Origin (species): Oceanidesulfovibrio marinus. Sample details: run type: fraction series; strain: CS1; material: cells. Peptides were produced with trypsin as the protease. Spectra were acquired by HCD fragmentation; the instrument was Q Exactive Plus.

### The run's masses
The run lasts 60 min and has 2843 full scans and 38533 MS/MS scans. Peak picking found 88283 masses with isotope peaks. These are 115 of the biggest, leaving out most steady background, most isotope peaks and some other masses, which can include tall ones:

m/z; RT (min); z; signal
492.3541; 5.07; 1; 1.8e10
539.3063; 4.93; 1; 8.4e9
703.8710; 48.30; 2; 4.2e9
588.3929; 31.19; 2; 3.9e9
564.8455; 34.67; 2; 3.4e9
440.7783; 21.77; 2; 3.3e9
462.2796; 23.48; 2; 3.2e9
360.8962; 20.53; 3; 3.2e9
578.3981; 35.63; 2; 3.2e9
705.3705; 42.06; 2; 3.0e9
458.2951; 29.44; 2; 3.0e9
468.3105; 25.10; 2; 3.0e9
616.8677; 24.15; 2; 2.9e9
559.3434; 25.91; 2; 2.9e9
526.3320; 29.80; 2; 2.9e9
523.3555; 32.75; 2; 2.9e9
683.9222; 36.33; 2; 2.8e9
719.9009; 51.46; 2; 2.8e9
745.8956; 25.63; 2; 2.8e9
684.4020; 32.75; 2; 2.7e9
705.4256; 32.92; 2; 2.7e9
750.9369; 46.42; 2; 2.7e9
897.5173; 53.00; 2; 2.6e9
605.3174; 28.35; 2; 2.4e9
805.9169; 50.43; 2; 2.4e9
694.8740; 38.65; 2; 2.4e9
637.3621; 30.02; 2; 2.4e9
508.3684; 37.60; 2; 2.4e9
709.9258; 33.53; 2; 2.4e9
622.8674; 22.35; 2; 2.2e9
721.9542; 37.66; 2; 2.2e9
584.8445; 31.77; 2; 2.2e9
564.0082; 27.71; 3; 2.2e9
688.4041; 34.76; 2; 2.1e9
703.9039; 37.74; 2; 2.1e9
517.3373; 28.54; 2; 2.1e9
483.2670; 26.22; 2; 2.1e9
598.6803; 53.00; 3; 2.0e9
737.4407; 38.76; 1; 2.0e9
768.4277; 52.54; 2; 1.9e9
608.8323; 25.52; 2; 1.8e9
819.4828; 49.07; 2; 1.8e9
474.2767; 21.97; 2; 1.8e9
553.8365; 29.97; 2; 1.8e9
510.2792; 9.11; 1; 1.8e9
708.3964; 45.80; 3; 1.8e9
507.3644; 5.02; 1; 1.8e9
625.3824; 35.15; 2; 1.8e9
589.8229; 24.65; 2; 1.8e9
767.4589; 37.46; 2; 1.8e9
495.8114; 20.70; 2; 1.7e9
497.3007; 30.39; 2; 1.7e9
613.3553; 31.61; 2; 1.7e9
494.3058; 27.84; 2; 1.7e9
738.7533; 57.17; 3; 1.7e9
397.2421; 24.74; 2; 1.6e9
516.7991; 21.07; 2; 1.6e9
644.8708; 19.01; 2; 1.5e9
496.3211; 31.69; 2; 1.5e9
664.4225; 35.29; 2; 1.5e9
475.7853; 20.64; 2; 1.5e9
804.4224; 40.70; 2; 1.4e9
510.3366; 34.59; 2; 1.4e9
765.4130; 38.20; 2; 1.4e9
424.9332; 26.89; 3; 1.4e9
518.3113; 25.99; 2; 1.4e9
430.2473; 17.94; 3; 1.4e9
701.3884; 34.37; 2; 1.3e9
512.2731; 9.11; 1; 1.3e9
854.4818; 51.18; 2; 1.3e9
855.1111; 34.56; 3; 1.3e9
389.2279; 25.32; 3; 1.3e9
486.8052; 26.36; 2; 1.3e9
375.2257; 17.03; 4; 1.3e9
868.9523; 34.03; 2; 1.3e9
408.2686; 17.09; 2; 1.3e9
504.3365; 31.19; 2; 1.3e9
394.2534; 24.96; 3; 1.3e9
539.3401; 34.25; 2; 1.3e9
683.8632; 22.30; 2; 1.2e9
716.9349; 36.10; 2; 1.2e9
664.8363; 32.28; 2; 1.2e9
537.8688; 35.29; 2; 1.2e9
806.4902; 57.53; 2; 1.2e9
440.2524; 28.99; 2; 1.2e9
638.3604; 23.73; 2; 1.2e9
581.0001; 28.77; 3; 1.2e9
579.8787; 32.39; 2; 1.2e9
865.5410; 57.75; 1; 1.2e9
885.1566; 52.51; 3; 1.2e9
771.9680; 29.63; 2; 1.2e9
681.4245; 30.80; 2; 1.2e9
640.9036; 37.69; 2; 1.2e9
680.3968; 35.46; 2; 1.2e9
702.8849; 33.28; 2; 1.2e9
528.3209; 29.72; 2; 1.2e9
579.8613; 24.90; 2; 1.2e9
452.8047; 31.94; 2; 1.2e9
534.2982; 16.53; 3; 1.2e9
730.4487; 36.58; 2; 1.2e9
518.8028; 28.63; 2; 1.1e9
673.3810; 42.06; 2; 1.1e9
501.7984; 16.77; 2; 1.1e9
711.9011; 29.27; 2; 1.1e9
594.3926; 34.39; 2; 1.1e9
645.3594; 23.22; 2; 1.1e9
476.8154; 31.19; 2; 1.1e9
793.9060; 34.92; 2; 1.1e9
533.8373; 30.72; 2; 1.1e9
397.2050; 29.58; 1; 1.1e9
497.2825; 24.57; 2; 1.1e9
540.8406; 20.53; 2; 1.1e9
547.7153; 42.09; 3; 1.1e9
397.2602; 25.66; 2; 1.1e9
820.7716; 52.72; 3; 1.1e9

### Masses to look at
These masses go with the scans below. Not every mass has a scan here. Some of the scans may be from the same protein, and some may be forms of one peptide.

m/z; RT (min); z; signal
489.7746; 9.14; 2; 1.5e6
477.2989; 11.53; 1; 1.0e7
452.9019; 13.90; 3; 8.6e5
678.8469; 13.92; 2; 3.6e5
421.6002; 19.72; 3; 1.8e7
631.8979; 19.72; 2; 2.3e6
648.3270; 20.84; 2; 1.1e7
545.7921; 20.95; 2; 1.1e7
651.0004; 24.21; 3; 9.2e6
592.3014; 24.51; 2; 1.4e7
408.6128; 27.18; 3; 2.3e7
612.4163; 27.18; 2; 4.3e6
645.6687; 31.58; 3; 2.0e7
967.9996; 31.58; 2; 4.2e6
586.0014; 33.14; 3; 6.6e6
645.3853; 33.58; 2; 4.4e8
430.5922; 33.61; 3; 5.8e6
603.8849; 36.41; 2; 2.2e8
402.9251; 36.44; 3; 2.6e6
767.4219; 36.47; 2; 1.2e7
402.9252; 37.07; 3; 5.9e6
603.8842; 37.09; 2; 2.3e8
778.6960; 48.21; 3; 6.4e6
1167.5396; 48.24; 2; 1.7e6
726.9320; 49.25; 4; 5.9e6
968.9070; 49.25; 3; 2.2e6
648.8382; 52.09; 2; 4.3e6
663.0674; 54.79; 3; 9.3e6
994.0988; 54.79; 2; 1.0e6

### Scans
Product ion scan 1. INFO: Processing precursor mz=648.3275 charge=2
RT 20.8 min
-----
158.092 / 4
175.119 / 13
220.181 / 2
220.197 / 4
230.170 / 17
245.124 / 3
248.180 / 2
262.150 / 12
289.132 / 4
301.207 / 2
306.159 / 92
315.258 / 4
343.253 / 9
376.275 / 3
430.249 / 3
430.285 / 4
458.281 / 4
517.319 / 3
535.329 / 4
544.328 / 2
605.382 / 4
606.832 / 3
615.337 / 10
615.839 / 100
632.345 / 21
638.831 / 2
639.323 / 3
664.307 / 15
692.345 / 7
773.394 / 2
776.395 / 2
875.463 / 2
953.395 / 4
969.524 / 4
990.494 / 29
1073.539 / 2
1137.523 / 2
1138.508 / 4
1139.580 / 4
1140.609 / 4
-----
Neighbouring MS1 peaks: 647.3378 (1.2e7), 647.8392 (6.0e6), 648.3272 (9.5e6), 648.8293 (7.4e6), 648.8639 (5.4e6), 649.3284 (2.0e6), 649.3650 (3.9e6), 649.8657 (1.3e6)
Sequence: (+229.16)-LSSN(+0.98)GSVDMR [99%]
Source protein: Two-component system response regulator (DQK91_14690, A0A6P1ZHB4)
Peak labels: y1 (175.119) | y2 (306.159) | y6 (664.307) | y9 (953.395) | b1 (343.253) | b2 (430.285) | b3 (517.319) | b4 (632.345) | b6 (776.395) | b7 (875.463) | b8 (990.494) | y1-NH3 (158.092) | y2-NH3 (289.132) | a1 (315.258) | p-H2O^2 (639.323) | whole tag (230.170)

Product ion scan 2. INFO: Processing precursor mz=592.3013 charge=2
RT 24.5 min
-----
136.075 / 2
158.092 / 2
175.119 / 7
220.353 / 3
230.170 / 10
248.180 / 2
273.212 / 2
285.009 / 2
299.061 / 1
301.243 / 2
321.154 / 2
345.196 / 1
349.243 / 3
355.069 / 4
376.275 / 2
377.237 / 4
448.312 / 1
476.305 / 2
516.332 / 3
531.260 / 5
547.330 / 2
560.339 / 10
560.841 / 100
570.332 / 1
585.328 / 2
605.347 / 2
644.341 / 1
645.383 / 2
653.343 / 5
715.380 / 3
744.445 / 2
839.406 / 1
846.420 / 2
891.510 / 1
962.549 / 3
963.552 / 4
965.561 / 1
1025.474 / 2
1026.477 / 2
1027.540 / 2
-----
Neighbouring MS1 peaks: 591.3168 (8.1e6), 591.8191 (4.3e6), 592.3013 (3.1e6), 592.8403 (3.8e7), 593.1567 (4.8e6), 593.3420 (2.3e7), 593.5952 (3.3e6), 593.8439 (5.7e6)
Sequence: (+229.16)-DADIAMYR [99%]
Source protein: Two-component system response regulator (DQK91_14690, A0A6P1ZHB4)
Peak labels: y1 (175.119) | y5 (653.343) | y7 (839.406) | b1 (345.196) | b3 (531.260) | b4 (644.341) | b5 (715.380) | b6 (846.420) | y1-NH3 (158.092) | y2-NH3 (321.154) | Y immonium (136.075) | whole tag (230.170)

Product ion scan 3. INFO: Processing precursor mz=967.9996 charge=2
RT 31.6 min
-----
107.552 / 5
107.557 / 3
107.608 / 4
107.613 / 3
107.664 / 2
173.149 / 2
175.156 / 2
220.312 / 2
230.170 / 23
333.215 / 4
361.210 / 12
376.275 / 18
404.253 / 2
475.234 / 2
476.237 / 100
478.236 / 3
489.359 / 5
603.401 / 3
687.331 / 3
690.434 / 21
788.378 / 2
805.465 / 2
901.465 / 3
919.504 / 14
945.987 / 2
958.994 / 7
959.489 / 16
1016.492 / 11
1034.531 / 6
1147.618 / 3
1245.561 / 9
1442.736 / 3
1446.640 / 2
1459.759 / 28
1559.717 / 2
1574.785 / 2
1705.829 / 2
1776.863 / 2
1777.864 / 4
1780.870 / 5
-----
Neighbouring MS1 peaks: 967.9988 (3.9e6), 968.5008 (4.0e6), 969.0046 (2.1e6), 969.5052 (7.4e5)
Sequence: (+229.16)-MDPNTLDNDSNLK(+229.16) [99%]
Source protein: Uncharacterized protein (E8L03_14905, A0ABX6NHM4)
Peak labels: y1 (376.275) | y2 (489.359) | y3 (603.401) | y4 (690.434) | y5 (805.465) | y6 (919.504) | y7 (1034.531) | y8 (1147.618) | y11 (1459.759) | y12 (1574.785) | b1 (361.210) | b2 (476.237) | b4 (687.331) | b5 (788.378) | b6 (901.465) | b7 (1016.492) | b9 (1245.561) | b11 (1446.640) | b12 (1559.717) | y11-NH3 (1442.736) | a1 (333.215) | p-H2O^2 (958.994) | p-NH3^2 (959.489) | whole tag (230.170)

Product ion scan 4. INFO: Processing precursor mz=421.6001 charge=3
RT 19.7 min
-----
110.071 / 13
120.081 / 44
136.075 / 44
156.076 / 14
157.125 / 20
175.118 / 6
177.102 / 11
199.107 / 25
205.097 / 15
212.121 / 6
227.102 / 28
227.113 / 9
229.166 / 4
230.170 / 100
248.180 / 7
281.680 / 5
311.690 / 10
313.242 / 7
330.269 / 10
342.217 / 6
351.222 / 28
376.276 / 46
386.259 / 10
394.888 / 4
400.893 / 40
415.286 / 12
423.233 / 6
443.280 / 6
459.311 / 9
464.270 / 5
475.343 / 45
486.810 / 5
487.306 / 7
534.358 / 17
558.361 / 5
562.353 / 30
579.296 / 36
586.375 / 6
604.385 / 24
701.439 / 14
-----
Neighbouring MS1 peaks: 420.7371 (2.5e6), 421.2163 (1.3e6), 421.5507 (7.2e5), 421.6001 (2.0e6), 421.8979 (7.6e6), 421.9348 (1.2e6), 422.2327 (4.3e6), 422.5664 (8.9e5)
Sequence: FGK(+229.16)PEVK(+229.16) [99%]
Source protein: Uncharacterized protein (DQK91_12080, A0A6P1ZIC1)
Peak labels: y1 (376.276) | y2 (475.343) | y3 (604.385) | y4 (701.439) | y4^2 (351.222) | y6^2 (558.361) | b2 (205.097) | b3 (562.353) | b3^2 (281.680) | y3-H2O (586.375) | y4-H2O^2 (342.217) | a2 (177.102) | a3 (534.358) | PE-CO internal (199.107) | PE internal (227.102) | GK(+229.16) internal (415.286) | F immonium (120.081) | whole tag (230.170)

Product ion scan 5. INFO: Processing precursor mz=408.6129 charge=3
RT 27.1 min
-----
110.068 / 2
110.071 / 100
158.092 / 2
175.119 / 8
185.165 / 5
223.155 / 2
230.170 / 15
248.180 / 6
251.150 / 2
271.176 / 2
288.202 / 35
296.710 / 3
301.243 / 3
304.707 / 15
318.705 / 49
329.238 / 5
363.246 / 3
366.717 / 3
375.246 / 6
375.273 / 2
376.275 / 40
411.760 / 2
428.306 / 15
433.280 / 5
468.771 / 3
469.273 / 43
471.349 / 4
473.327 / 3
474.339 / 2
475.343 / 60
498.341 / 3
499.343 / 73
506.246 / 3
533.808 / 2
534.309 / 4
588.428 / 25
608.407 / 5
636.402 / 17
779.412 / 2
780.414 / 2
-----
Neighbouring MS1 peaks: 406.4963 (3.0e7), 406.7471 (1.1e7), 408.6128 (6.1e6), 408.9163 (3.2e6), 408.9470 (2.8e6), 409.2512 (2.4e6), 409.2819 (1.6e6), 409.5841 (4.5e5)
Sequence: (+229.16)-VVAHLVK(+229.16) [99%]
Source protein: beta-N-acetylhexosaminidase (nagZ, A0ABX6NLD9)
Peak labels: y1 (376.275) | y2 (475.343) | y3 (588.428) | y4^2 (363.246) | b1 (329.238) | b2 (428.306) | b3 (499.343) | b4 (636.402) | b4^2 (318.705) | b5^2 (375.246) | a1 (301.243) | a3 (471.349) | a4 (608.407) | HL-CO internal (223.155) | HL internal (251.150) | H immonium (110.071) | whole tag (230.170)

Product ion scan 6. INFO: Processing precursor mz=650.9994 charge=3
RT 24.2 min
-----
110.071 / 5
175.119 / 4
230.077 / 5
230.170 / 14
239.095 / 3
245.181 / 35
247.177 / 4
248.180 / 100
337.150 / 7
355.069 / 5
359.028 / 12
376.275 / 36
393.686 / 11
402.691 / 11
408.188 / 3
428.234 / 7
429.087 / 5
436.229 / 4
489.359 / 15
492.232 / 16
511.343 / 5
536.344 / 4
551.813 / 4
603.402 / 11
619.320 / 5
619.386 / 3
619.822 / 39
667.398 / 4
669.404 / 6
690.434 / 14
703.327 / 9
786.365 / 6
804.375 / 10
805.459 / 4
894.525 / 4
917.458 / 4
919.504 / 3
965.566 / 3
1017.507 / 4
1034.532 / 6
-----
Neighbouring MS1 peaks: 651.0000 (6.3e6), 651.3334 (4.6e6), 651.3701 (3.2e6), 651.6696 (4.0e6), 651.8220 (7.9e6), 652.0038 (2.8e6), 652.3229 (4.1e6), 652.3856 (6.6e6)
Against scan 3, this peptide measures about 15.99 Da heavier. The peaks in common include scan 3's y1, y2, y3, y4, y5, y6 and y7. Shifted by that mass: scan 3's b2 to 492.232, b4 to 703.327, b5 to 804.375, b6 to 917.458.
Sequence: (+229.16)-M(+15.99)DPNTLDNDSNLK(+229.16) [99%]
Source protein: Uncharacterized protein (E8L03_14905, A0ABX6NHM4)
Peak labels: y1 (376.275) | y2 (489.359) | y2^2 (245.181) | y3 (603.402) | y4 (690.434) | y5 (805.459) | y6 (919.504) | y7 (1034.532) | b2 (492.232) | b4 (703.327) | b5 (804.375) | b6 (917.458) | y7-NH3 (1017.507) | b2-CH4SO (428.234) | b5-H2O (786.365) | whole tag (230.170)

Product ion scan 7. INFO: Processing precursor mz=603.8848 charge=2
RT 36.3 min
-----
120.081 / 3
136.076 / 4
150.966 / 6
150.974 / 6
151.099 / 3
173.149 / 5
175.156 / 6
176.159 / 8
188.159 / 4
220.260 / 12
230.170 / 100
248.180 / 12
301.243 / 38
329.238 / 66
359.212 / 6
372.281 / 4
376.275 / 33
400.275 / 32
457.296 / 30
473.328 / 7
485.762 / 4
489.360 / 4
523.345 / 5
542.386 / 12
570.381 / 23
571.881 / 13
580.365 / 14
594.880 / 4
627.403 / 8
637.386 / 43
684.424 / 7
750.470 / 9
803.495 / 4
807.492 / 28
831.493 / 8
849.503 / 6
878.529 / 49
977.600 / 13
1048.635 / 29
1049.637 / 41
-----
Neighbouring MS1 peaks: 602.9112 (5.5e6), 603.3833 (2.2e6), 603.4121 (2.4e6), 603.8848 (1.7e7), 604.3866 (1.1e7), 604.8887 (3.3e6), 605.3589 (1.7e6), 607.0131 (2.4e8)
Sequence: (+229.16)-VAGIGGFK(+229.16) [99%]
Source protein: 3-methyl-2-oxobutanoate hydroxymethyltransferase (panB, A0A6P1Z9Z6)
Peak labels: y1 (376.275) | y2 (523.345) | y3 (580.365) | y4 (637.386) | y5 (750.470) | y6 (807.492) | y7 (878.529) | b1 (329.238) | b2 (400.275) | b3 (457.296) | b4 (570.381) | b5 (627.403) | b6 (684.424) | b7 (831.493) | a1 (301.243) | a2 (372.281) | a4 (542.386) | a7 (803.495) | p-H2O^2 (594.880) | F immonium (120.081) | whole tag (230.170)

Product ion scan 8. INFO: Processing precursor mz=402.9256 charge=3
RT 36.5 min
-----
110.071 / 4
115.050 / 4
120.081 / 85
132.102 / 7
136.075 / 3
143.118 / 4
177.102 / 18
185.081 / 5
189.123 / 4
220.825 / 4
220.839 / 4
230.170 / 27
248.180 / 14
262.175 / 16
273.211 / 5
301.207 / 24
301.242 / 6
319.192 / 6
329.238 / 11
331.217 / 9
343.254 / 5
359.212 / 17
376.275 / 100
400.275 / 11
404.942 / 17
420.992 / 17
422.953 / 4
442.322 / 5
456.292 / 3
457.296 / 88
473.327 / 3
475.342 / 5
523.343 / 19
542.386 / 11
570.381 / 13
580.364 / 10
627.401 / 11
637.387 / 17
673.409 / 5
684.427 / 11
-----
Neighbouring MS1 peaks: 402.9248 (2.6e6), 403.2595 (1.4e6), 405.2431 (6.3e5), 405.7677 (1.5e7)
The same neutral mass as scan 7, in a different charge state and at about the same time. The peaks in common include scan 7's b3, b4, b5, b6, y1, y2, y3 and y4.
Sequence: (+229.16)-VAGIGGFK(+229.16) [99%]
Source protein: 3-methyl-2-oxobutanoate hydroxymethyltransferase (panB, A0A6P1Z9Z6)
Peak labels: y1 (376.275) | y2 (523.343) | y2^2 (262.175) | y3 (580.364) | y4 (637.387) | b1 (329.238) | b2 (400.275) | b3 (457.296) | b4 (570.381) | b5 (627.401) | b6 (684.427) | a1 (301.242) | a4 (542.386) | GG internal (115.050) | F immonium (120.081) | whole tag (230.170)

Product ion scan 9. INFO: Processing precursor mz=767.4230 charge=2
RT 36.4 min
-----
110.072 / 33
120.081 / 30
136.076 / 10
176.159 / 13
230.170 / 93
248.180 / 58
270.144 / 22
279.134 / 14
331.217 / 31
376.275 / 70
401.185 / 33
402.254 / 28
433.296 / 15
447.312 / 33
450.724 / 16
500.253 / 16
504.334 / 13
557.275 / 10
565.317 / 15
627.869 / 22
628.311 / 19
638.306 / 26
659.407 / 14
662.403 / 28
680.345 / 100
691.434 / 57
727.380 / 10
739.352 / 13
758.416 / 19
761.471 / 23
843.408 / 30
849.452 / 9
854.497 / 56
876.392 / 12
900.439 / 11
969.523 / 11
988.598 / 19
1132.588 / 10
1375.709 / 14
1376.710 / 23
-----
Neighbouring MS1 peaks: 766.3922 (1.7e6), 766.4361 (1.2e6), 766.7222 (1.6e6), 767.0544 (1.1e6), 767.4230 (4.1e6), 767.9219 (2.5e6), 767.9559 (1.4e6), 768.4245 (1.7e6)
Sequence: (+229.16)-TAYDYPFAK(+229.16) [99%]
Source protein: 3-methyl-2-oxobutanoate hydroxymethyltransferase (panB, A0A6P1Z9Z6)
Peak labels: y1 (376.275) | y2 (447.312) | y4 (691.434) | y5 (854.497) | y6 (969.523) | y7 (1132.588) | b1 (331.217) | b2 (402.254) | b3 (565.317) | b4 (680.345) | b5 (843.408) | p-H2O^2 (758.416) | F immonium (120.081) | Y immonium (136.076) | whole tag (230.170)

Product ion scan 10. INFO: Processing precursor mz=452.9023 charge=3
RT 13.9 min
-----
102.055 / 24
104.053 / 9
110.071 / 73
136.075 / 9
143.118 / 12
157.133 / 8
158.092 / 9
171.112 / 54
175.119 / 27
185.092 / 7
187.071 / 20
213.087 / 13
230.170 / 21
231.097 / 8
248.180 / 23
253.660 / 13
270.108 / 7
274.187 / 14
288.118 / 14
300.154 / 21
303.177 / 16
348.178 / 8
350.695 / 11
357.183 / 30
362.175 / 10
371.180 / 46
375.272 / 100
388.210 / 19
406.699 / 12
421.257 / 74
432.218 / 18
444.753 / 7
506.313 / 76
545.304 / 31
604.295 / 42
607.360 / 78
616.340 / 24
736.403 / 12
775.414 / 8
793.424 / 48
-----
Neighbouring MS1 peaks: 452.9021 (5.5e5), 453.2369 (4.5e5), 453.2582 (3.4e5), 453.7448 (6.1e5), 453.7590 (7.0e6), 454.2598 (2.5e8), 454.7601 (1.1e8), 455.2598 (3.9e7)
Sequence: (+229.16)-C(+57.02)VDHALEGAR [99%]
Source protein: Two-component system response regulator (DQK91_14690, A0A6P1ZHB4)
Peak labels: y1 (175.119) | y3 (303.177) | y4 (432.218) | y5 (545.304) | y6 (616.340) | b3 (604.295) | b4^2 (371.180) | b5^2 (406.699) | y1-NH3 (158.092) | b4-H2O^2 (362.175) | LEG internal (300.154) | E immonium (102.055) | H immonium (110.071) | whole tag (230.170)

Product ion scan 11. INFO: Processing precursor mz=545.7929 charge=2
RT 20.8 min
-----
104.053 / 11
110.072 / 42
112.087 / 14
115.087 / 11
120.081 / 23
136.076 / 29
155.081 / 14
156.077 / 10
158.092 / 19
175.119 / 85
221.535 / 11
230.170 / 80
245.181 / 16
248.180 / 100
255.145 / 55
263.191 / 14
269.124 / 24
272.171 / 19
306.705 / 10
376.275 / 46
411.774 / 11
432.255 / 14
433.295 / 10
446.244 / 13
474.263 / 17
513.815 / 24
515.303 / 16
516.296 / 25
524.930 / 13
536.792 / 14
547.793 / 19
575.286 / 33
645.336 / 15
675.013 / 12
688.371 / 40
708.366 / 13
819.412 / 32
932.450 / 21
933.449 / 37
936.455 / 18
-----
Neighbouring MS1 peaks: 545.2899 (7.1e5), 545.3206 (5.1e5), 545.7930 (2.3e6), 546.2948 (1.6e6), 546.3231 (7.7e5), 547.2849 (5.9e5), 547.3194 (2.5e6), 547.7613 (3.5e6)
Sequence: (+229.16)-SEELMPR [99%]
Source protein: Two-component system response regulator (DQK91_14690, A0A6P1ZHB4)
Peak labels: y1 (175.119) | y2 (272.171) | y4 (516.296) | y5 (645.336) | b2 (446.244) | b3 (575.286) | b4 (688.371) | b5 (819.412) | y1-NH3 (158.092) | y2-NH3 (255.145) | M immonium (104.053) | R-NH3 immonium (112.087) | whole tag (230.170)

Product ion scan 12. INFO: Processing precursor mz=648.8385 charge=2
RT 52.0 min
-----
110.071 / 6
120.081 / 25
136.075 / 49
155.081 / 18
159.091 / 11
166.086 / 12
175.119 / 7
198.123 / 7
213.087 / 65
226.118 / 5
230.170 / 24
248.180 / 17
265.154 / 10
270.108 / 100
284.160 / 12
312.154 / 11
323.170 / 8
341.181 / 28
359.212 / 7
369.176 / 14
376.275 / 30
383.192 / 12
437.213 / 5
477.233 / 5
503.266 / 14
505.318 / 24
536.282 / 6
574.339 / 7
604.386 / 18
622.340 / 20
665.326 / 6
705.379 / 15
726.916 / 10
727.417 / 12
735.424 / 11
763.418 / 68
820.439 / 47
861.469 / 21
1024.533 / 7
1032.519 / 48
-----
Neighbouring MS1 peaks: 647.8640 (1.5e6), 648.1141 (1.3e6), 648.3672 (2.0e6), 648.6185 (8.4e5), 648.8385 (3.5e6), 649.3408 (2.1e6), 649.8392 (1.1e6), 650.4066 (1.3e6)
Sequence: (+229.16)-ESGFIGPDVF [99%]
Source protein: Two-component system response regulator (DQK91_14690, A0A6P1ZHB4)
Peak labels: y1 (166.086) | y2 (265.154) | y4 (477.233) | b1 (359.212) | b3 (503.266) | b5 (763.418) | b6 (820.439) | b8 (1032.519) | a5 (735.424) | GPD internal (270.108) | PDV internal (312.154) | GPDV internal (369.176) | IGPD internal (383.192) | F immonium (120.081) | whole tag (230.170)

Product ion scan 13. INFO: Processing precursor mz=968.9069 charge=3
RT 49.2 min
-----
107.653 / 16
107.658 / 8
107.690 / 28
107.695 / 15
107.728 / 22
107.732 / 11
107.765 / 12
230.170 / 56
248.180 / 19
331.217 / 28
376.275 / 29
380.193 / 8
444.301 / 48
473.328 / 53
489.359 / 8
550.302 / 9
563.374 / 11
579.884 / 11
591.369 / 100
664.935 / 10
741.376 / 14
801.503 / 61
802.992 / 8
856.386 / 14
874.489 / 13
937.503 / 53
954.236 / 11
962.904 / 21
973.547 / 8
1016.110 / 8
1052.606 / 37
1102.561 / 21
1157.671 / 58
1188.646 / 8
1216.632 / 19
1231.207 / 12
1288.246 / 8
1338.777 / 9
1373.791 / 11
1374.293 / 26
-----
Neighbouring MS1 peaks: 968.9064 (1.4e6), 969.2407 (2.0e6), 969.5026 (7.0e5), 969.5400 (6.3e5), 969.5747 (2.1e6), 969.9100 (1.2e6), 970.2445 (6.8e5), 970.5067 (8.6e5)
Sequence: (+229.16)-TLFPGEVSGALSTSGLK(+229.16)PTNLK(+229.16) [99%]
Source protein: Two-component system response regulator (DQK91_14690, A0A6P1ZHB4)
Peak labels: y1 (376.275) | y2 (489.359) | y5 (801.503) | y6^2 (579.884) | y8^2 (664.935) | y16^2 (1016.110) | y19^2 (1157.671) | y20^2 (1231.207) | b1 (331.217) | b2 (444.301) | b3 (591.369) | b6 (874.489) | b7 (973.547) | b10 (1188.646) | b17^2 (1052.606) | a3 (563.374) | p-H2O^3 (962.904) | whole tag (230.170)

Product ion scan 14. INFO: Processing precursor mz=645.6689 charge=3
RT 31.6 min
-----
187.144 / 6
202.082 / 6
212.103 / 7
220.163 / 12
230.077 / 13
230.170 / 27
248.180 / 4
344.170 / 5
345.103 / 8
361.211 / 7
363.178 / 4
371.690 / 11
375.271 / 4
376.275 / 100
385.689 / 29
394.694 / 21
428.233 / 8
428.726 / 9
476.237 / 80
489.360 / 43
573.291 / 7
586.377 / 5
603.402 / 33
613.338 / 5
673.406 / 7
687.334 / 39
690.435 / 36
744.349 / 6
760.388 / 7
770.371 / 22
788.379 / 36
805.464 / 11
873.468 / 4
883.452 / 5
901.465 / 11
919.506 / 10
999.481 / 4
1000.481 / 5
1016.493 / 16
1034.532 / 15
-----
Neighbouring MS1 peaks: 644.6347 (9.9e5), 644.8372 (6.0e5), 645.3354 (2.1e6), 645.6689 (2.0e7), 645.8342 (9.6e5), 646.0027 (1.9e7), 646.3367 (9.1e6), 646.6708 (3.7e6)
Same neutral mass as scan 3, at another charge and at about the same time. The peaks in common include scan 3's b7, y1, y2, y3, y4, y5, y6 and y7.
Sequence: (+229.16)-MDPNTLDNDSNLK(+229.16) [99%]
Source protein: Uncharacterized protein (E8L03_14905, A0ABX6NHM4)
Peak labels: y1 (376.275) | y2 (489.360) | y3 (603.402) | y4 (690.435) | y5 (805.464) | y6 (919.506) | y7 (1034.532) | b1 (361.211) | b2 (476.237) | b3 (573.291) | b4 (687.334) | b5 (788.379) | b6 (901.465) | b7 (1016.493) | y3-NH3 (586.377) | y4-NH3 (673.406) | b5-H2O (770.371) | b6-H2O (883.452) | a5 (760.388) | a6 (873.468) | SN internal (202.082) | PN internal (212.103) | DN internal (230.077) | DND internal (345.103) | whole tag (230.170)

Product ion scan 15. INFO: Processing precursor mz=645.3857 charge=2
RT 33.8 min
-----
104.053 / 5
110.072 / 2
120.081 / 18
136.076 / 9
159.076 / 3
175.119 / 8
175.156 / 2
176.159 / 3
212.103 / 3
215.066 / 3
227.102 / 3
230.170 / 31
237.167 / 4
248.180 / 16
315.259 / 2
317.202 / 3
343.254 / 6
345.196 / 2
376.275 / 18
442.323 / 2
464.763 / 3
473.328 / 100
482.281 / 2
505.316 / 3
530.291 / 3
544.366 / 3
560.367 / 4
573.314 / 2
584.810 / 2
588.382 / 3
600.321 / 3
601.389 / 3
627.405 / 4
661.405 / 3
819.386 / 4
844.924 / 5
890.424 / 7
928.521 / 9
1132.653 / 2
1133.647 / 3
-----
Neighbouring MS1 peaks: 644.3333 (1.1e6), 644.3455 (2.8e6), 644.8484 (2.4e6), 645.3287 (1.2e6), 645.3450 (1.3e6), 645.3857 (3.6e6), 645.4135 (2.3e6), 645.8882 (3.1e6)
Sequence: (+229.16)-WNVGEVK(+229.16) [90%]
Source protein: Uncharacterized protein (DQK91_12080, A0A6P1ZIC1)
Peak labels: y1 (376.275) | y4 (661.405) | b2 (530.291) | whole tag (230.170)

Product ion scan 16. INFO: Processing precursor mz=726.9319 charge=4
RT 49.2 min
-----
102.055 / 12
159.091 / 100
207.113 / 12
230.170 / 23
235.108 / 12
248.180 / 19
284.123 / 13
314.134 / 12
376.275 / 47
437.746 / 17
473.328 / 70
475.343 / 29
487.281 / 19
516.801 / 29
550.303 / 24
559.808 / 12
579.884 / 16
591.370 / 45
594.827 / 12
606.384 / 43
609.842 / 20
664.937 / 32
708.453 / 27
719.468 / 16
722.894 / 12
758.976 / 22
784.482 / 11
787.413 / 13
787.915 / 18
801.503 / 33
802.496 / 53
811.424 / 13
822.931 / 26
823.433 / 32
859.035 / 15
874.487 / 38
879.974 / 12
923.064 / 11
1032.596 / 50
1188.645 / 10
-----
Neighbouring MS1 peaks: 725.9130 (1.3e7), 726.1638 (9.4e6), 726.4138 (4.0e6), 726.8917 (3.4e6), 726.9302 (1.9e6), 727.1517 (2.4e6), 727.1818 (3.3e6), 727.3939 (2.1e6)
Same neutral mass as scan 13, in a different charge state and at about the same time. Recurring here: that scan's b3, b6, b10, y1, y5, y6^2 and y8^2.
Sequence: (+229.16)-TLFPGEVSGALSTSGLK(+229.16)PTNLK(+229.16) [99%]
Source protein: Two-component system response regulator (DQK91_14690, A0A6P1ZHB4)
Peak labels: y1 (376.275) | y5 (801.503) | y6^2 (579.884) | y8^2 (664.937) | y9^2 (708.453) | y10^2 (758.976) | y11^2 (802.496) | y12^2 (859.035) | y14^2 (923.064) | b3 (591.370) | b6 (874.487) | b10 (1188.645) | y5-NH3 (784.482) | PGE internal (284.123) | E immonium (102.055) | whole tag (230.170)

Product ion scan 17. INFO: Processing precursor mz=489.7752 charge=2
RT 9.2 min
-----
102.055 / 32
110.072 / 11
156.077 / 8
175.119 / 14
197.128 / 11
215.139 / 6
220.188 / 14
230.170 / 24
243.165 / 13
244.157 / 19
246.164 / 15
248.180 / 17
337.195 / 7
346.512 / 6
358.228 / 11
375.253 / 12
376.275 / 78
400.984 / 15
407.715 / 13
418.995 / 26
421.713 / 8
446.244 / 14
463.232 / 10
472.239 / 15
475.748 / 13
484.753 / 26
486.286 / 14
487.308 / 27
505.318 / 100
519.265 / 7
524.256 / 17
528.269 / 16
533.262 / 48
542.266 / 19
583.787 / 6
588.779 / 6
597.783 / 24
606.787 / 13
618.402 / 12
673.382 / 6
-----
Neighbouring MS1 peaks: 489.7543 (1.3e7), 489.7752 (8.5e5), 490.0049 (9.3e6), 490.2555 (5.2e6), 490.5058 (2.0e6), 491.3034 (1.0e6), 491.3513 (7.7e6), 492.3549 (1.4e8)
Sequence: (+229.16)-SSESLAR [35%]
Source protein: Two-component system response regulator (DQK91_14690, A0A6P1ZHB4), if the peptide is right
Peak labels: y1 (175.119) | E immonium (102.055) | whole tag (230.170)

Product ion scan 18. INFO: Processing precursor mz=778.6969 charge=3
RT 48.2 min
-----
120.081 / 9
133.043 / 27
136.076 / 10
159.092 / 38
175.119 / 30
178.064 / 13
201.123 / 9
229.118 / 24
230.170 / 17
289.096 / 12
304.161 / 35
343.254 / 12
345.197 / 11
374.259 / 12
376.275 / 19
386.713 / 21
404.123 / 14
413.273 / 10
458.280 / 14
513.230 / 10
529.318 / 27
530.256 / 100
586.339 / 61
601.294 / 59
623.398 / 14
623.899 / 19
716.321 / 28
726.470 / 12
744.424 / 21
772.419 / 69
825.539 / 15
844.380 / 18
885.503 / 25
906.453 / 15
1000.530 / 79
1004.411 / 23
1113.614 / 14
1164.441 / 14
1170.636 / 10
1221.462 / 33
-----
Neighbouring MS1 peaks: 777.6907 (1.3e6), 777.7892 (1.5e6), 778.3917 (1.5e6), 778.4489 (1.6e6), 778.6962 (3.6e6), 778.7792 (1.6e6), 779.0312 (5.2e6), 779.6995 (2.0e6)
Sequence: (+229.16)-DLAGWIDLGC(+57.02)C(+57.02)QDAPEER [99%]
Source protein: Two-component system response regulator (DQK91_14690, A0A6P1ZHB4)
Peak labels: y1 (175.119) | y2 (304.161) | y4 (530.256) | y5 (601.294) | y6 (716.321) | y7 (844.380) | y8 (1004.411) | y9 (1164.441) | y10 (1221.462) | b1 (345.197) | b2 (458.280) | b3 (529.318) | b4 (586.339) | b5 (772.419) | b6 (885.503) | b7 (1000.530) | b8 (1113.614) | b9 (1170.636) | y4-NH3 (513.230) | a5 (744.424) | ID-CO internal (201.123) | ID internal (229.118) | C(+57.02)Q internal (289.096) | C(+57.02)QD internal (404.123) | C(cam) immonium (133.043) | W immonium (159.092) | whole tag (230.170)

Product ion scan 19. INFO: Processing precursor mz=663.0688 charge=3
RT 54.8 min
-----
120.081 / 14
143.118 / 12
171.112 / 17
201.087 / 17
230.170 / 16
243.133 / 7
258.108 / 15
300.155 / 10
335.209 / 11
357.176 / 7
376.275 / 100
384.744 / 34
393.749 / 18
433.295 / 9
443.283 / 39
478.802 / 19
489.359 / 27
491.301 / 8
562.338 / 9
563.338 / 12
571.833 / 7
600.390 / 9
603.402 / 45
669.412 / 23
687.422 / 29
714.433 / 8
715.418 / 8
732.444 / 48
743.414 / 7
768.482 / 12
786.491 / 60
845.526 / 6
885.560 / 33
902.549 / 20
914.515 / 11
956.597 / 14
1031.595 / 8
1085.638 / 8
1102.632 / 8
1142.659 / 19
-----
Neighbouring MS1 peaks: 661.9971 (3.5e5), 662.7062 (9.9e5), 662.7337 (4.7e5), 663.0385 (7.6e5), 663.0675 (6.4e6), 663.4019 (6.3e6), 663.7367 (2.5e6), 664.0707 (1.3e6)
Sequence: (+229.16)-SLGLSVVAEGIENIK(+229.16) [99%]
Source protein: Two-component system response regulator (DQK91_14690, A0A6P1ZHB4)
Peak labels: y1 (376.275) | y2 (489.359) | y3 (603.402) | y4 (732.444) | y5 (845.526) | y6 (902.549) | y7 (1031.595) | y8 (1102.632) | b4 (600.390) | b5 (687.422) | b6 (786.491) | b7 (885.560) | b8 (956.597) | b9 (1085.638) | b10 (1142.659) | y4-H2O (714.433) | y4-NH3 (715.418) | b5-H2O (669.412) | b6-H2O (768.482) | LG-CO internal (143.118) | LG internal (171.112) | AE internal (201.087) | IE internal (243.133) | AEG internal (258.108) | VAE internal (300.155) | IEN internal (357.176) | whole tag (230.170)

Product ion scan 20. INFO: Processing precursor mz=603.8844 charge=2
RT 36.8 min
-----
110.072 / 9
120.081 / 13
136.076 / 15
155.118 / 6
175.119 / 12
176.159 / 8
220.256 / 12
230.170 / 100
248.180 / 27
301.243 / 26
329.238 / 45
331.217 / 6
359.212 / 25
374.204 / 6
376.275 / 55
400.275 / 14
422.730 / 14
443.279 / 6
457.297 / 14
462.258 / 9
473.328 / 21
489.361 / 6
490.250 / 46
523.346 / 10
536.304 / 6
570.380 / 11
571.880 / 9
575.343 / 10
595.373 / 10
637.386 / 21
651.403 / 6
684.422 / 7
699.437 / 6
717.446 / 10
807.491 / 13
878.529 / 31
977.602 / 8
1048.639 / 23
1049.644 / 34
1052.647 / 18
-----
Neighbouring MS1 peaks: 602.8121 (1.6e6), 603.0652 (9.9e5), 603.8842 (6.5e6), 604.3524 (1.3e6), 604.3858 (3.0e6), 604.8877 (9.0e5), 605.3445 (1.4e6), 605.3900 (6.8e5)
Same neutral mass as scan 8, in a different charge state and at about the same time. The peaks in common include that scan's b1, b2, b3, b4, b6, y1, y2 and y4.
Sequence: (+229.16)-VAGIGGFK(+229.16) [99%]
Source protein: 3-methyl-2-oxobutanoate hydroxymethyltransferase (panB, A0A6P1Z9Z6)
Peak labels: y1 (376.275) | y2 (523.346) | y4 (637.386) | y6 (807.491) | y7 (878.529) | b1 (329.238) | b2 (400.275) | b3 (457.297) | b4 (570.380) | b6 (684.422) | a1 (301.243) | p-NH3^2 (595.373) | F immonium (120.081) | whole tag (230.170)

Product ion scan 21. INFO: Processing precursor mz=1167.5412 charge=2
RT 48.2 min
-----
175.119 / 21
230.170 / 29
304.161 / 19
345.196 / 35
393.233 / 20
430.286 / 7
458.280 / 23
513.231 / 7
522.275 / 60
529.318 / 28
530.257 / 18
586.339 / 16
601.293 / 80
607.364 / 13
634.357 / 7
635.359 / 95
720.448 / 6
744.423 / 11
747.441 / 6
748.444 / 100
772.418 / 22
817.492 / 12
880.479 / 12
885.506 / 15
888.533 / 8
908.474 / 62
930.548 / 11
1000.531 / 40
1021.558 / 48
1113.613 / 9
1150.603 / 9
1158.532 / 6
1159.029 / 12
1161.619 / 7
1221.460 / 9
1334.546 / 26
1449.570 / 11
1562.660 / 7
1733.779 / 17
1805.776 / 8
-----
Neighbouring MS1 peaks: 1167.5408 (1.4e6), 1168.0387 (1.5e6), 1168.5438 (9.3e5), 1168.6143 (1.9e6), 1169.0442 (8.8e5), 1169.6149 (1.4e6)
Same neutral mass as scan 18, in a different charge state and at about the same time. The peaks in common include that scan's b6, b7, b8, y1, y2, y4, y5 and y10.
Sequence: (+229.16)-DLAGWIDLGC(+57.02)C(+57.02)QDAPEER [99%]
Source protein: Two-component system response regulator (DQK91_14690, A0A6P1ZHB4)
Peak labels: y1 (175.119) | y2 (304.161) | y4 (530.257) | y5 (601.293) | y10 (1221.460) | y11 (1334.546) | y12 (1449.570) | y13 (1562.660) | b1 (345.196) | b2 (458.280) | b3 (529.318) | b4 (586.339) | b5 (772.418) | b6 (885.506) | b7 (1000.531) | b8 (1113.613) | b13 (1733.779) | y4-NH3 (513.231) | a2 (430.286) | a5 (744.423) | p-H2O^2 (1158.532) | p-NH3^2 (1159.029) | whole tag (230.170)
Another precursor seems to contribute: (+229.16)-ADC(+57.02)IM(+15.99)ILVPDQHQAAIYNEAIAPTVSGK(+229.16), 3+, precursor 1167.29. Ions: y5 (720.448) | y6 (817.492) | y7 (888.533) | b8 (1161.619)

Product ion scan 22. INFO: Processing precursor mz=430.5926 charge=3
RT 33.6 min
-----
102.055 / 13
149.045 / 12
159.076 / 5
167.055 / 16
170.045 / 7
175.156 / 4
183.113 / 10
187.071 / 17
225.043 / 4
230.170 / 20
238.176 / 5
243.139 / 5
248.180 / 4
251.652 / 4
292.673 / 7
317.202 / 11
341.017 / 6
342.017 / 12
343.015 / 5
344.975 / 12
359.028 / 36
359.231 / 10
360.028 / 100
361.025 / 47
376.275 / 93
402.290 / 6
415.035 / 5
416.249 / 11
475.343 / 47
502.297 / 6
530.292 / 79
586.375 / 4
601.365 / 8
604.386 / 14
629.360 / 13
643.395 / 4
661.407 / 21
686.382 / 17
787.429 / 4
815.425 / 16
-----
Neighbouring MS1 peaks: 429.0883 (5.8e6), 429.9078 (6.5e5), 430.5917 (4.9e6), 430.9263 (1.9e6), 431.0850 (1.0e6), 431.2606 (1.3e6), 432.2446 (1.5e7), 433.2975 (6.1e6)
The same neutral mass as scan 15, at another charge and at about the same time. The peaks in common include scan 15's b2, y1 and y4.
Sequence: (+229.16)-WNVGEVK(+229.16) [99%]
Source protein: Uncharacterized protein (DQK91_12080, A0A6P1ZIC1)
Peak labels: y1 (376.275) | y2 (475.343) | y2^2 (238.176) | y3 (604.386) | y4 (661.407) | b1 (416.249) | b2 (530.292) | b3 (629.360) | b4 (686.382) | b5 (815.425) | y3-H2O (586.375) | y4-H2O (643.395) | a2 (502.297) | a3 (601.365) | a5 (787.429) | GE-CO internal (159.076) | GE internal (187.071) | E immonium (102.055) | whole tag (230.170)

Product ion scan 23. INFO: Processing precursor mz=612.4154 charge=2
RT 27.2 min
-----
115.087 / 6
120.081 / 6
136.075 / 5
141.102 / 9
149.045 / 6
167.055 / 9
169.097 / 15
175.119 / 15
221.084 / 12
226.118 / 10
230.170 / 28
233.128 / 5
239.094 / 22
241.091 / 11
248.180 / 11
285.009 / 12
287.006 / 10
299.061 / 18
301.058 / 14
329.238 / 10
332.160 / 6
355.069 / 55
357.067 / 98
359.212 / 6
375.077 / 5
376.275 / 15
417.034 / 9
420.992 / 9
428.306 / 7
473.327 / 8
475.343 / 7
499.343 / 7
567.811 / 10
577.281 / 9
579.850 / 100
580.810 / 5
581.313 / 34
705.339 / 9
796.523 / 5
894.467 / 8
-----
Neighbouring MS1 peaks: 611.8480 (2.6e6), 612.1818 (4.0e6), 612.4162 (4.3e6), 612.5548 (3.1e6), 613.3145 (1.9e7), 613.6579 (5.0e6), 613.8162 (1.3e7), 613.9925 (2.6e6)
Same neutral mass as scan 5, at another charge and at about the same time. Shared peaks include that scan's b1, b2, b3, y1 and y2.
Sequence: (+229.16)-VVAHLVK(+229.16) [90%]
Source protein: beta-N-acetylhexosaminidase (nagZ, A0ABX6NLD9)
Peak labels: y1 (376.275) | y2 (475.343) | y5 (796.523) | b1 (329.238) | b2 (428.306) | b3 (499.343) | whole tag (230.170)

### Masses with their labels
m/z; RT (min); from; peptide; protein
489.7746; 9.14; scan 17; (+229.16)-SSESLAR (only a guess); Two-component system response regulator (A0A6P1ZHB4), if the peptide is right
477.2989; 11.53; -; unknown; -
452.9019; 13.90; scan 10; (+229.16)-C(+57.02)VDHALEGAR; Two-component system response regulator (A0A6P1ZHB4)
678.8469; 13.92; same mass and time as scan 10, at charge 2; (+229.16)-C(+57.02)VDHALEGAR; Two-component system response regulator (A0A6P1ZHB4)
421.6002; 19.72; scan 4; FGK(+229.16)PEVK(+229.16); Uncharacterized protein (A0A6P1ZIC1)
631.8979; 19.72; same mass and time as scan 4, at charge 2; FGK(+229.16)PEVK(+229.16); Uncharacterized protein (A0A6P1ZIC1)
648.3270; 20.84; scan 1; (+229.16)-LSSN(+0.98)GSVDMR; Two-component system response regulator (A0A6P1ZHB4)
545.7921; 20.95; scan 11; (+229.16)-SEELMPR; Two-component system response regulator (A0A6P1ZHB4)
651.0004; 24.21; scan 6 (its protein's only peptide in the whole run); (+229.16)-M(+15.99)DPNTLDNDSNLK(+229.16); Uncharacterized protein (A0ABX6NHM4) (rests on one peptide)
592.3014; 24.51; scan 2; (+229.16)-DADIAMYR; Two-component system response regulator (A0A6P1ZHB4)
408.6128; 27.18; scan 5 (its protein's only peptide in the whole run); (+229.16)-VVAHLVK(+229.16); nagZ (rests on one peptide)
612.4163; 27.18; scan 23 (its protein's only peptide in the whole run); (+229.16)-VVAHLVK(+229.16); nagZ (rests on one peptide)
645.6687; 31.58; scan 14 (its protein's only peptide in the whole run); (+229.16)-MDPNTLDNDSNLK(+229.16); Uncharacterized protein (A0ABX6NHM4) (rests on one peptide)
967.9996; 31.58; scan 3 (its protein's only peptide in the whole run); (+229.16)-MDPNTLDNDSNLK(+229.16); Uncharacterized protein (A0ABX6NHM4) (rests on one peptide)
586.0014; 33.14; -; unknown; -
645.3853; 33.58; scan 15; (+229.16)-WNVGEVK(+229.16); Uncharacterized protein (A0A6P1ZIC1)
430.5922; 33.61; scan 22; (+229.16)-WNVGEVK(+229.16); Uncharacterized protein (A0A6P1ZIC1)
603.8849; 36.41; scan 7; (+229.16)-VAGIGGFK(+229.16); panB
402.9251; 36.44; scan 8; (+229.16)-VAGIGGFK(+229.16); panB
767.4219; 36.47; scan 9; (+229.16)-TAYDYPFAK(+229.16); panB
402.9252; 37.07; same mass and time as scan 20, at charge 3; (+229.16)-VAGIGGFK(+229.16); panB
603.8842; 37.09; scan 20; (+229.16)-VAGIGGFK(+229.16); panB
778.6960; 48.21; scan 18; (+229.16)-DLAGWIDLGC(+57.02)C(+57.02)QDAPEER; Two-component system response regulator (A0A6P1ZHB4)
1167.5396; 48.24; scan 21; (+229.16)-DLAGWIDLGC(+57.02)C(+57.02)QDAPEER; Two-component system response regulator (A0A6P1ZHB4)
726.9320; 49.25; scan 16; (+229.16)-TLFPGEVSGALSTSGLK(+229.16)PTNLK(+229.16); Two-component system response regulator (A0A6P1ZHB4)
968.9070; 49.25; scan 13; (+229.16)-TLFPGEVSGALSTSGLK(+229.16)PTNLK(+229.16); Two-component system response regulator (A0A6P1ZHB4)
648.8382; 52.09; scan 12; (+229.16)-ESGFIGPDVF; Two-component system response regulator (A0A6P1ZHB4)
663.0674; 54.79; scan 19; (+229.16)-SLGLSVVAEGIENIK(+229.16); Two-component system response regulator (A0A6P1ZHB4)
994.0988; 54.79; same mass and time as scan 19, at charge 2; (+229.16)-SLGLSVVAEGIENIK(+229.16); Two-component system response regulator (A0A6P1ZHB4)

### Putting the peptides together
- Scans 1, 2, 10, 11, 12, 13, 16, 18, 19 and 21: 8 peptides of Two-component system response regulator (DQK91_14690, A0A6P1ZHB4). These scans cover residues 117-126, 206-212, 438-445, 518-527, 551-568, 584-605, 667-676 and 690-704 of its 749 residues. Scan 17 may belong here too.
- Scans 4, 15 and 22: 2 peptides of Uncharacterized protein (DQK91_12080, A0A6P1ZIC1). These scans cover residues 117-123 and 133-139 of its 200 residues.
- Scans 7, 8, 9 and 20: 2 peptides of 3-methyl-2-oxobutanoate hydroxymethyltransferase (panB, A0A6P1Z9Z6). These scans cover residues 23-31 and 146-153 of its 276 residues.